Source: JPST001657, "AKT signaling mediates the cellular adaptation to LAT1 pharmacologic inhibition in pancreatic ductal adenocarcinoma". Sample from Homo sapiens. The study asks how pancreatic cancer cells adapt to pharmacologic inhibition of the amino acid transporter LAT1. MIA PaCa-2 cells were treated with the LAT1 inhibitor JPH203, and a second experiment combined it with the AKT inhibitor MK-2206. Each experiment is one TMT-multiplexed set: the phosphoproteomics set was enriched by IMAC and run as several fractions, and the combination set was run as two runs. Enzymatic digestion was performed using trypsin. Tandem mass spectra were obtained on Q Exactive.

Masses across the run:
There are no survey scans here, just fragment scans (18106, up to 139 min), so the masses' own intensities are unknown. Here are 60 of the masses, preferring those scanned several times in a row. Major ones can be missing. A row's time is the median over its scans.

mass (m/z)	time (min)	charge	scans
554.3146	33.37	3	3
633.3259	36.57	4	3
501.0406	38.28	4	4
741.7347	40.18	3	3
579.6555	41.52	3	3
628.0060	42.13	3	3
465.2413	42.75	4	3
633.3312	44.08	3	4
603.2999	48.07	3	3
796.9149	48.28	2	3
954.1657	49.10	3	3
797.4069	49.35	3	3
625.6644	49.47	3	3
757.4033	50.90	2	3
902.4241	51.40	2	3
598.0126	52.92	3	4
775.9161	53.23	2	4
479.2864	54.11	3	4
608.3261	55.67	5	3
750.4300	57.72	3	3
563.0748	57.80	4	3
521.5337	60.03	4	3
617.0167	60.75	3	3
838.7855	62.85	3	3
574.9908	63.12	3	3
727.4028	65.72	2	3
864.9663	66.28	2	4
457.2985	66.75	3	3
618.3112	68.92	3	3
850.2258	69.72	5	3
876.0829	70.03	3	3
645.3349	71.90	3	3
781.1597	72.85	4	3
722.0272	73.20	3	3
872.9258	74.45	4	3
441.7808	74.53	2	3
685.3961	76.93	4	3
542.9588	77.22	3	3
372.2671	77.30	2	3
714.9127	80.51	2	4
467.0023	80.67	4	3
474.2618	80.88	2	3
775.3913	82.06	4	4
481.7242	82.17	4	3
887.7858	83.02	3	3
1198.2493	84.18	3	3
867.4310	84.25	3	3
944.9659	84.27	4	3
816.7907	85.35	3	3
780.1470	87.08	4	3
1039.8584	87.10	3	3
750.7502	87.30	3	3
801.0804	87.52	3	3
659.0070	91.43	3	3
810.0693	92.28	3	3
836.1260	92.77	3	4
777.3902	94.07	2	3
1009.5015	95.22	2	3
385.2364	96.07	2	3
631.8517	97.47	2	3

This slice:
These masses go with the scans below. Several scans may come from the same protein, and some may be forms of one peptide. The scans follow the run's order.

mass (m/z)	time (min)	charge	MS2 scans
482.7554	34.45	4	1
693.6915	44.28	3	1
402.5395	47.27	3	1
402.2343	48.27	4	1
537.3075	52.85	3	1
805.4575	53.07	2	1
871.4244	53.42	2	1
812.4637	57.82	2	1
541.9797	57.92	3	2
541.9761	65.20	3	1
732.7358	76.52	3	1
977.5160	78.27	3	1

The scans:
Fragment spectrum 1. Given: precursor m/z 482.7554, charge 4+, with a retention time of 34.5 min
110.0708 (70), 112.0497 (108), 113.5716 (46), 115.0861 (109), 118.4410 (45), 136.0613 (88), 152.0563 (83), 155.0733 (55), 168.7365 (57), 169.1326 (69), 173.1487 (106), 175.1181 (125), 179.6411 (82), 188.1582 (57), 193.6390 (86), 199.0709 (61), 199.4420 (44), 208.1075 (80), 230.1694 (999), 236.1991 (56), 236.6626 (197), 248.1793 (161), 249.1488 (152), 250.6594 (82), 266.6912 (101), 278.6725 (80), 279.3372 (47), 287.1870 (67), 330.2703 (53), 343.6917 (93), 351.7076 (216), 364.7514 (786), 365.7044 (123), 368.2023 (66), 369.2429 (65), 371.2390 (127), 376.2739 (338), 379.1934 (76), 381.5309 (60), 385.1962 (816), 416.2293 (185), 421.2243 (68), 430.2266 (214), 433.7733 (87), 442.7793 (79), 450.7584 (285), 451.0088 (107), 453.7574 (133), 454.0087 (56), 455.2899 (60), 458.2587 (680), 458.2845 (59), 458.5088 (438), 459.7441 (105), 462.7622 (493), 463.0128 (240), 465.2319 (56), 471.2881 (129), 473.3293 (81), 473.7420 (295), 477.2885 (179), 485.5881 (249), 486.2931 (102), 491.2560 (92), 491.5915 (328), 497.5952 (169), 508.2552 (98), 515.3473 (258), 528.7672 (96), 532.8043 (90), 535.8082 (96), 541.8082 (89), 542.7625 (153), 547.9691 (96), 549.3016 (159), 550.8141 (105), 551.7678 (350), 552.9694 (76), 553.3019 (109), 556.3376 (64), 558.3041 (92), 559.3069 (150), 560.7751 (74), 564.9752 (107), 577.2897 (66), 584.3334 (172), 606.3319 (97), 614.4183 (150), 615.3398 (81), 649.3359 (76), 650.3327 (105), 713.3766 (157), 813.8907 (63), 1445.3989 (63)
Hits:
* (tmt)-RNTEESSS(ph)PVRK(tmt) (prob. 65%)
* (tmt)-RNTEESS(ph)SPVRK(tmt) (prob. 30%)
The peaks do not settle the modification site.
From: Zinc finger CCCH domain-containing protein 13 (ZC3H13, Q5T200)
Ion assignments for the first candidate: whole tag 230.1694, y4++ 364.7514, parent-H3PO4++++ 458.2587, parent-H3PO4++++ isotope 458.5088, b8-H3PO4++ 551.7678, y1+ 376.2739, b6++ 473.7420, y2-NH3+ 515.3473, b5++ 430.2266, b3-NH3+ 584.3334, b4-NH3+ 713.3766, y3-NH3+ 614.4183, b4++ 365.7044, y8-H3PO4++ 550.8141, y7-H3PO4++ 486.2931, y2++ 266.6912, b7-H2O++ 508.2552, b1++ 193.6390, b2++ 250.6594, y9-H3PO4++ 615.3398, y6-H3PO4++ 442.7793, b5-H2O++ 421.2243, b6-NH3++ 465.2319

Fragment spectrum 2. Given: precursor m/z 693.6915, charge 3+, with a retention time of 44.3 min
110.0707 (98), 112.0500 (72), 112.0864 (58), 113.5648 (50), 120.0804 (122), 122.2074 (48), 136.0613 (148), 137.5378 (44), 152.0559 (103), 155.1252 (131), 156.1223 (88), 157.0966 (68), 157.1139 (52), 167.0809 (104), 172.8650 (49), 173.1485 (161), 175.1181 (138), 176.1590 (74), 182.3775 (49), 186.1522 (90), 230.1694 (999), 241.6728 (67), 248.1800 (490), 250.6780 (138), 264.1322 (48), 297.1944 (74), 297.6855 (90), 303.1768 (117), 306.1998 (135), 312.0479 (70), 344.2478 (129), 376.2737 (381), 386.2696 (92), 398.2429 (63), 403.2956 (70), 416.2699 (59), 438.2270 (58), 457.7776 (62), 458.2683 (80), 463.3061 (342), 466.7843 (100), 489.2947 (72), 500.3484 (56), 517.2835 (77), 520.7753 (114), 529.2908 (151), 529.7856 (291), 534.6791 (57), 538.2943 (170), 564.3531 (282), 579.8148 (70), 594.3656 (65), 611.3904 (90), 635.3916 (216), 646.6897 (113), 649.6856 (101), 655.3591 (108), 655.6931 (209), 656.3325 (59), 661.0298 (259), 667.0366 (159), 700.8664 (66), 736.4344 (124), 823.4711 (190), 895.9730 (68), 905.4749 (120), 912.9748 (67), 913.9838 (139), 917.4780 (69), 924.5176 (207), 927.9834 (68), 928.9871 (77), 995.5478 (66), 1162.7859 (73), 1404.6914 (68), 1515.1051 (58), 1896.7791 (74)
Hits:
* (tmt)-RRS(ph)PSFDTSTATSK(tmt) (prob. 98%)
From: Protein dispatched homolog 2 (DISP2, A7MBM2)
Ion assignments: whole tag 230.1694, y1+ 376.2737, y2+ 463.3061, y3+ 564.3531, parent-H3PO4+++ 661.0298, y4+ 635.3916, y7+ 924.5176, y6+ 823.4711, b7-H3PO4++ 529.2908, b3-H3PO4++ 306.1998, y5+ 736.4344, Imm-F 120.0804, b1+ 386.2696, b3-H3PO4+ 611.3904, b8-H3PO4++ 579.8148, b5-H3PO4++ 398.2429, b5-H2O++ 438.2270, Imm-R-NH3 112.0864

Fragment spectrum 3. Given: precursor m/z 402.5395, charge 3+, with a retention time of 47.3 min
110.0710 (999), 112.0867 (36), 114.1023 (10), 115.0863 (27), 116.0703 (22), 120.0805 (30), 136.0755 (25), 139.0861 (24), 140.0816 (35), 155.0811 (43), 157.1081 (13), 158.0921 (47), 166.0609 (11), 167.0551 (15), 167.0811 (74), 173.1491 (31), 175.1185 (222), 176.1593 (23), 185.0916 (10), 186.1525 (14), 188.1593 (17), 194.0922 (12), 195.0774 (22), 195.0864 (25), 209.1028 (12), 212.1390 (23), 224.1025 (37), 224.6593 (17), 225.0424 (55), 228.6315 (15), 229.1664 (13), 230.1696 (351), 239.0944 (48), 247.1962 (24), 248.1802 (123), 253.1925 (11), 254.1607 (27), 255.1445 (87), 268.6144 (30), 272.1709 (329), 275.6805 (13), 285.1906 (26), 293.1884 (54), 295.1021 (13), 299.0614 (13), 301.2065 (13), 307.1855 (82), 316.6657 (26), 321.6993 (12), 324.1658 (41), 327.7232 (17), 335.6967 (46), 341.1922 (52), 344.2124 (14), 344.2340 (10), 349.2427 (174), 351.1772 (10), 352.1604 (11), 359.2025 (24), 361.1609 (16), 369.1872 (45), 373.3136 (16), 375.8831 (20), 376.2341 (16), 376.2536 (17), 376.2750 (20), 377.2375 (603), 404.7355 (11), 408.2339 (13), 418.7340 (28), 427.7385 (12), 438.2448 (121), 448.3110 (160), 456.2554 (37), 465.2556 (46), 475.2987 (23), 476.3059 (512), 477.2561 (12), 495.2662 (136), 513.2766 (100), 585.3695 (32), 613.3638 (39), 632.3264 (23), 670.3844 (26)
Hits:
* (tmt)-FVHGPS(ph)PR (prob. 99%)
From: Zinc finger CCCH domain-containing protein 13 (ZC3H13, Q5T200)
Ion assignments: Imm-H 110.0710, b1+ 377.2375, b2+ 476.3059, whole tag 230.1696, y2+ 272.1709, y1+ 175.1185, a1+ 349.2427, a2+ 448.3110, y5-H3PO4+ 495.2662, y4-H3PO4+ 438.2448, y2-NH3+ 255.1445, b3++ 307.1855, y3-H3PO4+ 341.1922, y1-NH3+ 158.0921, b4++ 335.6967, GP internal 155.0811, b3+ 613.3638, Imm-R-NH3 112.0867, a3+ 585.3695, y4++ 268.6144, Imm-F 120.0805, b6-H3PO4++ 418.7340, y2-H2O+ 254.1607, b4+ 670.3844, y6-H3PO4++ 316.6657, HG internal 195.0864, y6-H3PO4+ 632.3264, y1-H2O+ 157.1081

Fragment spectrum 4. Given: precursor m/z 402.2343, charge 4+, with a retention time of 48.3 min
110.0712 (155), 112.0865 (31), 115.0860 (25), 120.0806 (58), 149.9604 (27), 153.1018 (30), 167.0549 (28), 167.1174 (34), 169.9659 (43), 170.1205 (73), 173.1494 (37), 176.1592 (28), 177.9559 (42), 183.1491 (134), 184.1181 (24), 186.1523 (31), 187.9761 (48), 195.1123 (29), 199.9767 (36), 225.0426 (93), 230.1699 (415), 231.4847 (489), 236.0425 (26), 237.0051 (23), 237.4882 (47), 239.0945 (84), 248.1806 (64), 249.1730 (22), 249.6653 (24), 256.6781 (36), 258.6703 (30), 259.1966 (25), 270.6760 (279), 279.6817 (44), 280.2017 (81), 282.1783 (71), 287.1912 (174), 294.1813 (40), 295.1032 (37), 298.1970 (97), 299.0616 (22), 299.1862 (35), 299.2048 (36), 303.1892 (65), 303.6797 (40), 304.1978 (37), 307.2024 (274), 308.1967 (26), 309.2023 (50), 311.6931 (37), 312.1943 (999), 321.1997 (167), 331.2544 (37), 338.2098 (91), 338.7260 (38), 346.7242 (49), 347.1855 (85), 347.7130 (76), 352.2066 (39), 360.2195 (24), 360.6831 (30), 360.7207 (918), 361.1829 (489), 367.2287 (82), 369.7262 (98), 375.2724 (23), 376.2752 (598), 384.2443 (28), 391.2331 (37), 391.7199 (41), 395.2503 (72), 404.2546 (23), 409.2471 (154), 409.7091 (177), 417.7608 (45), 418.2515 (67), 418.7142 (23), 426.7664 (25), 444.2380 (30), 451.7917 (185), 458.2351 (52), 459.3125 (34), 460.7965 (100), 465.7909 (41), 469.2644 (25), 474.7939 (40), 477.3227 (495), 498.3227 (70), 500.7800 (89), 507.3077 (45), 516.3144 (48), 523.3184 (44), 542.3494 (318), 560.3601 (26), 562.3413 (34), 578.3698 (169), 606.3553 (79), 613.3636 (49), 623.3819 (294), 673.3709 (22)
Hits:
* (tmt)-GPRT(ph)PPITTK(tmt) (prob. 99%)
From: Zinc finger CCCH domain-containing protein 13 (ZC3H13, Q5T200)
Ion assignments: b4-H3PO4++ 312.1943, b5-H3PO4++ 360.7207, y1+ 376.2752, y2+ 477.3227, b4++ 361.1829, whole tag 230.1699, b4-H3PO4+ 623.3819, b3++ 270.6760, b5++ 409.7091, b1+ 287.1912, y3+ 578.3698, b6-H3PO4++ 409.2471, b6++ 458.2351, b8-H3PO4++ 516.3144, b3-NH3+ 523.3184, b7-H3PO4++ 465.7909, y2-H2O+ 459.3125, PP-CO internal 167.1174, Imm-R-NH3 112.0865, PP internal 195.1123, b2+ 384.2443, PPI internal 308.1967, y3-H2O+ 560.3601, a1+ 259.1966

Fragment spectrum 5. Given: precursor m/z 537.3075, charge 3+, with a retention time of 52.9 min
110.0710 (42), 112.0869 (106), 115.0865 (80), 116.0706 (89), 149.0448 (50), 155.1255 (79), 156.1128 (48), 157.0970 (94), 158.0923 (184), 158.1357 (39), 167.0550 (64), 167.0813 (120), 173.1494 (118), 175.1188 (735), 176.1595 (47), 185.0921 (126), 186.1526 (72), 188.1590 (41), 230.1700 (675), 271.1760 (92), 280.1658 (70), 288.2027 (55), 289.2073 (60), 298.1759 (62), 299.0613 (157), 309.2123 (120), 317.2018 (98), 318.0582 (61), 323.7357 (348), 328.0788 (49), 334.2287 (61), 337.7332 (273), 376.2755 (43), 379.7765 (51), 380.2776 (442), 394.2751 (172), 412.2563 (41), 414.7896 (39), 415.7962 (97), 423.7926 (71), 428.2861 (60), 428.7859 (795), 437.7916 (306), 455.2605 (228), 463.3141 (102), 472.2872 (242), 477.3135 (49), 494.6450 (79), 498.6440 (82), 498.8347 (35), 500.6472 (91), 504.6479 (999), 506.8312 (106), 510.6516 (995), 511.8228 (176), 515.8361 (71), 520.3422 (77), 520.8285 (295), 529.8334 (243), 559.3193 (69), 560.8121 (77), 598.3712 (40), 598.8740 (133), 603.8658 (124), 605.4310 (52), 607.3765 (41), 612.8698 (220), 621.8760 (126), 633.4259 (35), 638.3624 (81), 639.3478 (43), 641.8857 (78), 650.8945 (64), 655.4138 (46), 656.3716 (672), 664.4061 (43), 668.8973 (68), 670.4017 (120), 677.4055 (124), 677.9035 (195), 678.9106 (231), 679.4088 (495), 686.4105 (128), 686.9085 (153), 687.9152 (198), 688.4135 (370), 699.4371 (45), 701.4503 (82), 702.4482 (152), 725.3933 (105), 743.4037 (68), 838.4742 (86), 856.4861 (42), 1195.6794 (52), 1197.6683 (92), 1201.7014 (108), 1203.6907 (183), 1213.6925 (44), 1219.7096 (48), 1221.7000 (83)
Hits:
* (tmt)-SK(tmt)LS(ph)PSPSLR (prob. 99%)
From: Zinc finger CCCH domain-containing protein 13 (ZC3H13, Q5T200)
Ion assignments: parent-H3PO4+++ 504.6479, b4-H3PO4++ 428.7859, y1+ 175.1188, whole tag 230.1700, y6+ 656.3716, b6-H3PO4++ 520.8285, b2++ 337.7332, y4+ 472.2872, y4-NH3+ 455.2605, b8-H3PO4++ 612.8698, y1-NH3+ 158.0923, b3++ 394.2751, Imm-R-NH3 112.0869, y7-H3PO4+ 725.3933, b1+ 317.2018, y2-NH3+ 271.1760, y8-H3PO4+ 838.4742, y6-H2O+ 638.3624, b6-H2O++ 560.8121, y5++ 280.1658, y5+ 559.3193, PSL internal 298.1759, a1+ 289.2073, y2+ 288.2027, b5-H3PO4++ 477.3135, y6-NH3+ 639.3478, y9-H3PO4++ 598.3712

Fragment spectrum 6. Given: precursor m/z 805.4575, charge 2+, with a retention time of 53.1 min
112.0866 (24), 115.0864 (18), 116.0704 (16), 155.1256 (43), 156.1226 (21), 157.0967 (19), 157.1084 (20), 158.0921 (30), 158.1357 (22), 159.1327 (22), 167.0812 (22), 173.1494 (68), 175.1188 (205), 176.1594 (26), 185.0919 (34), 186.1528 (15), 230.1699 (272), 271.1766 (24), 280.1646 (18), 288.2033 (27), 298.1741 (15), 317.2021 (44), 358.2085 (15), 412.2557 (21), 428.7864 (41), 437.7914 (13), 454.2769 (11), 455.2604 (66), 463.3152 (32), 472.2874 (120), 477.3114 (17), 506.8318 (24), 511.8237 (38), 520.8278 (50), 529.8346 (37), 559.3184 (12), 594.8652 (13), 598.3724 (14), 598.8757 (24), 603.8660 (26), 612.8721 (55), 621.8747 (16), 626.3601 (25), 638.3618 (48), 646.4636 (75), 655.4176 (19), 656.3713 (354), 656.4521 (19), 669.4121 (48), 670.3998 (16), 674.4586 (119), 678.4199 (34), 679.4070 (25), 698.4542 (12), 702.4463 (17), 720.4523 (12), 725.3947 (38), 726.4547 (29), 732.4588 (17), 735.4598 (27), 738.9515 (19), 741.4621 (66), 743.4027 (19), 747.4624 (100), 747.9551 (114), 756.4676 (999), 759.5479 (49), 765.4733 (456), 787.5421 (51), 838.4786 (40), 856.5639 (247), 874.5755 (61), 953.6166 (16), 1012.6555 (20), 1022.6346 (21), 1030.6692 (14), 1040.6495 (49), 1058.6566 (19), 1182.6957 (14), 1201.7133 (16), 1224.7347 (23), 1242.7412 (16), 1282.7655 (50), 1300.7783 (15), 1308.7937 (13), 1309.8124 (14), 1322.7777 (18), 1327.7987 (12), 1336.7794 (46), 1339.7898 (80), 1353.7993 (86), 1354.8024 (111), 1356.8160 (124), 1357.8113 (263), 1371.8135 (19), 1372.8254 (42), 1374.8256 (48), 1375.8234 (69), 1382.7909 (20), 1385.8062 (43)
Same neutral mass as scan 5, in a different charge state and at about the same time. Recurring here: scan 5's b1+, y1+, y2+, y4+, y5+, y5++ and y6+.
Hits:
* (tmt)-SK(tmt)LS(ph)PSPSLR (prob. 99%)
From: Zinc finger CCCH domain-containing protein 13 (ZC3H13, Q5T200)
Ion assignments: parent-H3PO4++ 756.4676, y6+ 656.3713, whole tag 230.1699, b4-H3PO4+ 856.5639, y1+ 175.1188, y4+ 472.2874, b2+ 674.4586, a2+ 646.4636, y4-NH3+ 455.2604, b8-H3PO4++ 612.8721, b3+ 787.5421, b6-H3PO4++ 520.8278, a3+ 759.5479, b6-H3PO4+ 1040.6495, y6-H2O+ 638.3618, b9-H3PO4++ 669.4121, b1+ 317.2021, y8-H3PO4+ 838.4786, y7-H3PO4+ 725.3947, PS internal 185.0919, y1-NH3+ 158.0921, y2+ 288.2033, Imm-R-NH3 112.0866, y2-NH3+ 271.1766, b8-H3PO4+ 1224.7347, PS-H2O internal 167.0812, y1-H2O+ 157.1084, b2-H2O+ 656.4521, PS-CO internal 157.0967, y5++ 280.1646, b5-H3PO4++ 477.3114, b5-H3PO4+ 953.6166, y3-NH3+ 358.2085, PSL internal 298.1741, y9-H3PO4++ 598.3724, y5+ 559.3184, y4-H2O+ 454.2769

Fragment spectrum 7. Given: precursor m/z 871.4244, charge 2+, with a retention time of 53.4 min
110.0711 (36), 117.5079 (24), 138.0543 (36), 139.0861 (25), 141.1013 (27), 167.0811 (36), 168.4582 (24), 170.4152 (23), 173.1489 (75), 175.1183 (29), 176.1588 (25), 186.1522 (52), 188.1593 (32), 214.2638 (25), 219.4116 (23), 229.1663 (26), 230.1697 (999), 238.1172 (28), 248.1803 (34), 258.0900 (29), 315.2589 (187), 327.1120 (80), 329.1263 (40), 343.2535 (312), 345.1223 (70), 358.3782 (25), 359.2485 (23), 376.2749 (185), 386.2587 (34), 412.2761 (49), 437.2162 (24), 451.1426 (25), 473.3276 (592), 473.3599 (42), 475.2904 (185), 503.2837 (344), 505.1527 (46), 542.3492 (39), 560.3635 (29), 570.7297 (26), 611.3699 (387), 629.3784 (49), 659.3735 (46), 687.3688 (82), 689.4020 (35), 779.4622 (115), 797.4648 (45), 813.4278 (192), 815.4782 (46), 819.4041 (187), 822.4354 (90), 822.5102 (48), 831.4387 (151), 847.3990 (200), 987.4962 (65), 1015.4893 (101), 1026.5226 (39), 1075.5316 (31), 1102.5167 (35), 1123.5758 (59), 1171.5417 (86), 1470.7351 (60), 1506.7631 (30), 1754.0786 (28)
Hits:
* (tmt)-LC(cam)PSC(cam)PASS(ph)PK(tmt) (prob. 90%)
* (tmt)-LC(cam)PSC(cam)PAS(ph)SPK(tmt) (prob. 5%)
The peaks do not settle the modification site.
From: Insulin receptor substrate 2 (IRS2, Q9Y4H2)
Ion assignments for the first candidate: whole tag 230.1697, y2+ 473.3276, b2+ 503.2837, b1+ 343.2535, b5+ 847.3990, a5+ 819.4041, a1+ 315.2589, y1+ 376.2749, a2+ 475.2904, b7+ 1015.4893, parent-H3PO4++ 822.4354, b9-H3PO4+ 1171.5417, b4+ 687.3688, C(cam)PS-H2O internal 327.1120, C(cam)PS internal 345.1223, a7+ 987.4962, y4-H3PO4+ 629.3784, C(cam)PSC(cam) internal 505.1527, a4+ 659.3735, y6-H3PO4+ 797.4648, C(cam)PA internal 329.1263, y3-H3PO4+ 542.3492, b8+ 1102.5167, C(cam)P internal 258.0900, y1-NH3+ 359.2485

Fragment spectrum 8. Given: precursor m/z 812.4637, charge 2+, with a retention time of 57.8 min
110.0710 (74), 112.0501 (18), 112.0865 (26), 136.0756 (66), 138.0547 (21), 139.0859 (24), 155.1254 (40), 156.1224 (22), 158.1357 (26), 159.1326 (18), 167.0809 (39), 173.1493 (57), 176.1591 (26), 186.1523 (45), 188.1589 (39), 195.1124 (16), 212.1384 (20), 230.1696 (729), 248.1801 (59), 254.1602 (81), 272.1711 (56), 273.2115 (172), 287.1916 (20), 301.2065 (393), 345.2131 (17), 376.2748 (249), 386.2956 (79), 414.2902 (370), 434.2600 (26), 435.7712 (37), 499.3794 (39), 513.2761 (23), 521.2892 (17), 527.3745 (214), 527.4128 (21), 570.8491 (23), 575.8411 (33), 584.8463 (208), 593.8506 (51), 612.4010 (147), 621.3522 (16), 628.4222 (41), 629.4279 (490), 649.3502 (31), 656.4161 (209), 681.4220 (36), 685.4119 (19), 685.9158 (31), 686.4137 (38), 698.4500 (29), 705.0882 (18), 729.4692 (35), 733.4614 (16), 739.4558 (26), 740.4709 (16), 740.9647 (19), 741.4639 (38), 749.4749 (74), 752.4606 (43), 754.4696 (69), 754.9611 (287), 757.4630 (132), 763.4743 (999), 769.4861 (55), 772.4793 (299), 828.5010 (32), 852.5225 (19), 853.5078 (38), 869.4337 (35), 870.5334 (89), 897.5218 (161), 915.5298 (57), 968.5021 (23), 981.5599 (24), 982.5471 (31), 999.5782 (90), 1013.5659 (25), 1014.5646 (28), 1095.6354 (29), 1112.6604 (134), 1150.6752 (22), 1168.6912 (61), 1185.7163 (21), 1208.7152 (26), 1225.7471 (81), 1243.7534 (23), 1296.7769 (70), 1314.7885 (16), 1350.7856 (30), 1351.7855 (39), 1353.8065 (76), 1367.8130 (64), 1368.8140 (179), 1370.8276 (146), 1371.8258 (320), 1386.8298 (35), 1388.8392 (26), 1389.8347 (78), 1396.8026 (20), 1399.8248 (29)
Hits:
* (tmt)-ALLETAS(ph)PRK(tmt) (prob. 99%)
From: Centromere protein T (CENPT, Q96BT3)
Ion assignments: parent-H3PO4++ 763.4743, whole tag 230.1696, y3+ 629.4279, b1+ 301.2065, b2+ 414.2902, y1+ 376.2748, b3+ 527.3745, b4+ 656.4161, a1+ 273.2115, b7-H3PO4+ 897.5218, y3-NH3+ 612.4010, y8-H3PO4+ 1112.6604, b5+ 757.4630, y7-H3PO4+ 999.5782, y6-H3PO4+ 870.5334, y9-H3PO4+ 1225.7471, PR internal 254.1602, a2+ 386.2956, y5-H3PO4+ 769.4861, a4+ 628.4222, a3+ 499.3794, y6-H3PO4++ 435.7712, a5+ 729.4692, b9-H3PO4++ 575.8411, b6+ 828.5010, y4-H3PO4+ 698.4500, b5-H2O+ 739.4558, Imm-R-NH3 112.0865, y6+ 968.5021, b9-H3PO4+ 1150.6752

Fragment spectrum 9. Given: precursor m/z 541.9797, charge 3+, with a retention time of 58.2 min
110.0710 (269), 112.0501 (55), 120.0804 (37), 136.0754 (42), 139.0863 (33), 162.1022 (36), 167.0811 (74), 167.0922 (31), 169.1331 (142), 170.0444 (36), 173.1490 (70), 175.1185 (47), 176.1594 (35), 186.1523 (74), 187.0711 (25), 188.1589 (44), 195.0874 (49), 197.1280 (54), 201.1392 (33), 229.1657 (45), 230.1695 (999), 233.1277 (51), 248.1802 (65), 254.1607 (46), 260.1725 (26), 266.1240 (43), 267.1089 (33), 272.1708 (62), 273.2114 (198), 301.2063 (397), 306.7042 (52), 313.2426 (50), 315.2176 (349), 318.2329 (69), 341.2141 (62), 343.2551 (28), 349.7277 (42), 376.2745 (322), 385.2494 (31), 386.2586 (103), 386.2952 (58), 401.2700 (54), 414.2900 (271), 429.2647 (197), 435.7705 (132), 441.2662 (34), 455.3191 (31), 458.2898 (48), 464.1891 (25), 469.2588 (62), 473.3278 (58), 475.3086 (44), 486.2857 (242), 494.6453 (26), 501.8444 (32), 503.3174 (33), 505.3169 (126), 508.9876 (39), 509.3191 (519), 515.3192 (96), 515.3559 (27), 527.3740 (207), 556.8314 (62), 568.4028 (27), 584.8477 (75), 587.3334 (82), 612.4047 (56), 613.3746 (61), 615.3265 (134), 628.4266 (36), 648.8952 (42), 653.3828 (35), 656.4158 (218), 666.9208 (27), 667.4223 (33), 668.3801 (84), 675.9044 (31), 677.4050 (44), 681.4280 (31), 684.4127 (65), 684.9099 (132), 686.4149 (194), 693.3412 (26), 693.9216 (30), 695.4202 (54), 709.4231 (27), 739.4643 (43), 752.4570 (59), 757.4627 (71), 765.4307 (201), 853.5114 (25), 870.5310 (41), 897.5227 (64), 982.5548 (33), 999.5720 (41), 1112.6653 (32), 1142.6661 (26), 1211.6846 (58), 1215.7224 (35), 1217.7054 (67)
The same neutral mass as scan 8, in a different charge state and at about the same time. The peaks in common include scan 8's b1+, b2+, b3+, b4+, b5+ and y1+.
Hits:
* (tmt)-ALLETAS(ph)PRK(tmt) (prob. 99%)
From: Centromere protein T (CENPT, Q96BT3)
Ion assignments: whole tag 230.1695, parent-H3PO4+++ 509.3191, b1+ 301.2063, y3++ 315.2176, y1+ 376.2745, b2+ 414.2900, b4+ 656.4158, b3+ 527.3740, a1+ 273.2114, y6-H3PO4++ 435.7705, b5+ 757.4627, b7-H3PO4+ 897.5227, y8-H3PO4++ 556.8314, y9-H3PO4++ 613.3746, a2+ 386.2952, y3-NH3+ 612.4047, y3-NH3++ 306.7042, y4-H3PO4++ 349.7277, y6-H3PO4+ 870.5310, y7-H3PO4+ 999.5720, y8-H3PO4+ 1112.6653, y5-H3PO4++ 385.2494

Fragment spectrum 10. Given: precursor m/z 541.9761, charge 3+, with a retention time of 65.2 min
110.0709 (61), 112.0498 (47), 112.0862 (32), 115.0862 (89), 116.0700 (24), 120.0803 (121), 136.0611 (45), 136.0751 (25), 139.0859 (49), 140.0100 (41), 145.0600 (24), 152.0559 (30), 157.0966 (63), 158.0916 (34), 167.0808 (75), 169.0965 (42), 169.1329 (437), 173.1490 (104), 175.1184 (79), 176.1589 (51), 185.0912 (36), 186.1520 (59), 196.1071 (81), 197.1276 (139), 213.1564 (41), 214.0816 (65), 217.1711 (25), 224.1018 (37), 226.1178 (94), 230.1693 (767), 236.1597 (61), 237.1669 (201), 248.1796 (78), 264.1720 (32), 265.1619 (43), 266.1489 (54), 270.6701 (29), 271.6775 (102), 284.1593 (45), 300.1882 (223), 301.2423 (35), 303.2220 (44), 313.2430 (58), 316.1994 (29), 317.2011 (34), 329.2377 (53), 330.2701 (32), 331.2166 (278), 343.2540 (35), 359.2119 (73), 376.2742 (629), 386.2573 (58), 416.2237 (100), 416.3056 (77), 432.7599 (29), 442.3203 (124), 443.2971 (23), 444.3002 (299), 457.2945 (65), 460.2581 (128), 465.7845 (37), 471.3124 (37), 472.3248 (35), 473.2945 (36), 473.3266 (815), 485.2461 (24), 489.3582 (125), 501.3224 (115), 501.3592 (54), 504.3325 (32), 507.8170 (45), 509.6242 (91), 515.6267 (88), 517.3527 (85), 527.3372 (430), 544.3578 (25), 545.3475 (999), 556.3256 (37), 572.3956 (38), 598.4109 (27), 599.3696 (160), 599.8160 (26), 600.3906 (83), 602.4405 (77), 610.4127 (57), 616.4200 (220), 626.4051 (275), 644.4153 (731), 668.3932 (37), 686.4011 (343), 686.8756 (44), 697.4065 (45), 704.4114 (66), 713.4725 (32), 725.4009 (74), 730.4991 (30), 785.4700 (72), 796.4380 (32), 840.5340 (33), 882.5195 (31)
Hits:
* (tmt)-TITVPVSGS(ph)PK(tmt) (prob. 99%)
From: BRCA2-interacting transcriptional repressor EMSY (EMSY, Q7Z589)
Ion assignments: b3+ 545.3475, y2+ 473.3266, whole tag 230.1693, b4+ 644.4153, y1+ 376.2742, VP-CO internal 169.1329, b3-H2O+ 527.3372, y5-H3PO4+ 686.4011, b2+ 444.3002, b1+ 331.2166, b4-H2O+ 626.4051, y4-H3PO4++ 300.1882, a4+ 616.4200, y2++ 237.1669, y4-H3PO4+ 599.3696, VP internal 197.1276, y3-H3PO4++ 271.6775, a3+ 517.3527, a2+ 416.3056, y6-H3PO4+ 785.4700, PVS-H2O internal 266.1489, PVS internal 284.1593, a1+ 303.2220, b6+ 840.5340, y7-H3PO4+ 882.5195, SG internal 145.0600

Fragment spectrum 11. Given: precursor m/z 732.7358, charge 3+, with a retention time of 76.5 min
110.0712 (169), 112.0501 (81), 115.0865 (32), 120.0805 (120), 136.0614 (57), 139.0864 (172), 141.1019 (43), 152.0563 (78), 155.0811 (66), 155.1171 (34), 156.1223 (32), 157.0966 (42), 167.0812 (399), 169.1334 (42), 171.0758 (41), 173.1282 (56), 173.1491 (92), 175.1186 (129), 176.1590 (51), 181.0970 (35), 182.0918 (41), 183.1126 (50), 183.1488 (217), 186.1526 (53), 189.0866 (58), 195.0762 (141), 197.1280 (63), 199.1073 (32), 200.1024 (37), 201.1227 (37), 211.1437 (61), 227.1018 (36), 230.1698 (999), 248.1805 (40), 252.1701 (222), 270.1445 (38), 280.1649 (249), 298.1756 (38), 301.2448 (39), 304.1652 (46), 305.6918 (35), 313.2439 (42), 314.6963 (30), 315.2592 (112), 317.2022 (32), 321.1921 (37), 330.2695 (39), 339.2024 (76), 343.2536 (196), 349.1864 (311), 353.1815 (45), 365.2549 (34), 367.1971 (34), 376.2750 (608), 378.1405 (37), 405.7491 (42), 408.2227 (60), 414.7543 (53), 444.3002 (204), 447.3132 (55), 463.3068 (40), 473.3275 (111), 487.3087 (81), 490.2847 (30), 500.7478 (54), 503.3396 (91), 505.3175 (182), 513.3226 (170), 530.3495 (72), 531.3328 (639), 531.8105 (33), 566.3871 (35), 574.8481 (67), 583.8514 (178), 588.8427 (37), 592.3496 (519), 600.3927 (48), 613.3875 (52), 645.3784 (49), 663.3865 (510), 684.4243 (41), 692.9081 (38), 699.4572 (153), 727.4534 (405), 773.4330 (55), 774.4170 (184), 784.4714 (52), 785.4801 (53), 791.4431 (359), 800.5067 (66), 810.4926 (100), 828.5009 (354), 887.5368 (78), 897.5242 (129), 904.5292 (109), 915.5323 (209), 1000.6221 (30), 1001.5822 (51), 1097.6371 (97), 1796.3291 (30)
Hits:
* (tmt)-LTSPVTSIS(ph)PIQASEK(tmt) (prob. 99%)
From: BRCA2-interacting transcriptional repressor EMSY (EMSY, Q7Z589)
Ion assignments: whole tag 230.1698, b3+ 531.3328, y1+ 376.2750, y3+ 592.3496, y4+ 663.3865, b5+ 727.4534, y5+ 791.4431, b6+ 828.5009, PVT-H2O internal 280.1649, PI-CO internal 183.1488, b7+ 915.5323, b2+ 444.3002, b1+ 343.2536, y5-NH3+ 774.4170, y2+ 505.3175, b3-H2O+ 513.3226, a5+ 699.4572, b7-H2O+ 897.5242, a1+ 315.2592, y6+ 904.5292, b6-H2O+ 810.4926, b9-H3PO4+ 1097.6371, a3+ 503.3396, y2-H2O+ 487.3087, a7+ 887.5368, PIQ internal 339.2024, a6+ 800.5067, PV internal 197.1280, PI internal 211.1437, TS internal 189.0866, VT-CO internal 173.1282, y5-H2O+ 773.4330, y7+ 1001.5822, VT-H2O internal 183.1126, y4-H2O+ 645.3784, PV-CO internal 169.1334, TS-H2O internal 171.0758, PVT internal 298.1756, VT internal 201.1227, IS(ph)P internal 378.1405, QA internal 200.1024

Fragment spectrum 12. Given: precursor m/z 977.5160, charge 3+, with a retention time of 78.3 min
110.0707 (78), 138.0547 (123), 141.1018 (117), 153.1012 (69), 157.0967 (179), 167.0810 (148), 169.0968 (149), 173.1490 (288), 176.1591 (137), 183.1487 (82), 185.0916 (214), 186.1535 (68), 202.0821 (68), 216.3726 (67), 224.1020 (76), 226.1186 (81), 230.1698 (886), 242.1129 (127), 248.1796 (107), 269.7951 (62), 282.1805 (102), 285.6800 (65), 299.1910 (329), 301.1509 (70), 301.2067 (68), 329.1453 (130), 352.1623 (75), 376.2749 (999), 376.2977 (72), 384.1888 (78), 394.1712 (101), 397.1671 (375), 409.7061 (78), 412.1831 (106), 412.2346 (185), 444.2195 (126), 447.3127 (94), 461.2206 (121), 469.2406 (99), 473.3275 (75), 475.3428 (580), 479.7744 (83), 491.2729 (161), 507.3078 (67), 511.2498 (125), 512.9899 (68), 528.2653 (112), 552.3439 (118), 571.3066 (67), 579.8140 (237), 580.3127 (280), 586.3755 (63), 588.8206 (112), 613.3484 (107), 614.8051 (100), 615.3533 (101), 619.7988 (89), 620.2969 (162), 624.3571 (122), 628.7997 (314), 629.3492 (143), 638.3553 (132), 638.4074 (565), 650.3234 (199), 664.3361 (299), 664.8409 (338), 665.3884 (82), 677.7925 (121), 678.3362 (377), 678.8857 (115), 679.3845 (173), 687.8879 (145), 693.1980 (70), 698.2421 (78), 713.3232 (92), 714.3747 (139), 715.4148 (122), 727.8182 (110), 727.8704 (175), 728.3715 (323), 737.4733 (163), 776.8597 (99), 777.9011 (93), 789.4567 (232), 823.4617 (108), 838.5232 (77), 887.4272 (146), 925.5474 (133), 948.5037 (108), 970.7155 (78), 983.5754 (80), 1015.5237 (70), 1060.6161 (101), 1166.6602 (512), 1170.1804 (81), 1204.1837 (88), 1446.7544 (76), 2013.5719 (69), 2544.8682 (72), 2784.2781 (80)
Hits:
* (tmt)-S(ph)PRPAS(ph)PASNVVVLPSGSTVYVK(tmt) (prob. 99%)
From: BRCA2-interacting transcriptional repressor EMSY (EMSY, Q7Z589)
Ion assignments: y1+ 376.2749, whole tag 230.1698, y2+ 475.3428, y3+ 638.4074, y9+ 1166.6602, b11-H3PO4++ 678.3362, b1+ 397.1671, b10-H3PO4++ 628.7997, b3+ 650.3234, b12-H3PO4++ 727.8704, y4+ 737.4733, b6-H3PO4+ 887.4272, y6+ 925.5474, PSGS internal 329.1453, PSG internal 242.1129, b6-H3PO4++ 444.2195, b10++ 677.7925, b3-H3PO4+ 552.3439, b8-H3PO4++ 528.2653, b12++ 776.8597, PASNV internal 469.2406, b5++ 409.7061, y5+ 838.5232, PSG-H2O internal 224.1020, SNV internal 301.1509

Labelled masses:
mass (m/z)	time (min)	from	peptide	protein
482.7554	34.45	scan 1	(tmt)-RNTEESSS(ph)PVRK(tmt) (site uncertain)	ZC3H13
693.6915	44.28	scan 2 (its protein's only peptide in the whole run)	(tmt)-RRS(ph)PSFDTSTATSK(tmt)	DISP2 (rests on one peptide)
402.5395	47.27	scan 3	(tmt)-FVHGPS(ph)PR	ZC3H13
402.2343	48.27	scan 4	(tmt)-GPRT(ph)PPITTK(tmt)	ZC3H13
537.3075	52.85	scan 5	(tmt)-SK(tmt)LS(ph)PSPSLR	ZC3H13
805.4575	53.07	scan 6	(tmt)-SK(tmt)LS(ph)PSPSLR	ZC3H13
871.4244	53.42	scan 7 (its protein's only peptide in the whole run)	(tmt)-LC(cam)PSC(cam)PASS(ph)PK(tmt) (site uncertain)	IRS2 (rests on one peptide)
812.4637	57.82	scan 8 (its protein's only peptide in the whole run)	(tmt)-ALLETAS(ph)PRK(tmt)	CENPT (rests on one peptide)
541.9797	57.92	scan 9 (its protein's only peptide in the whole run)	(tmt)-ALLETAS(ph)PRK(tmt)	CENPT (rests on one peptide)
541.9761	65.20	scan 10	(tmt)-TITVPVSGS(ph)PK(tmt)	EMSY
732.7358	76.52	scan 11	(tmt)-LTSPVTSIS(ph)PIQASEK(tmt)	EMSY
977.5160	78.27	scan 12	(tmt)-S(ph)PRPAS(ph)PASNVVVLPSGSTVYVK(tmt)	EMSY

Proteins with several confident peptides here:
- Scans 1, 3, 4, 5 and 6: 4 peptides of Zinc finger CCCH domain-containing protein 13 (ZC3H13, Q5T200). These scans cover residues 59-66, 103-114, 204-213 and 1030-1039 of its 1668 residues.
- Scans 10, 11 and 12: 3 peptides of BRCA2-interacting transcriptional repressor EMSY (EMSY, Q7Z589). These scans cover residues 168-190, 230-240 and 1128-1143 of its 1322 residues.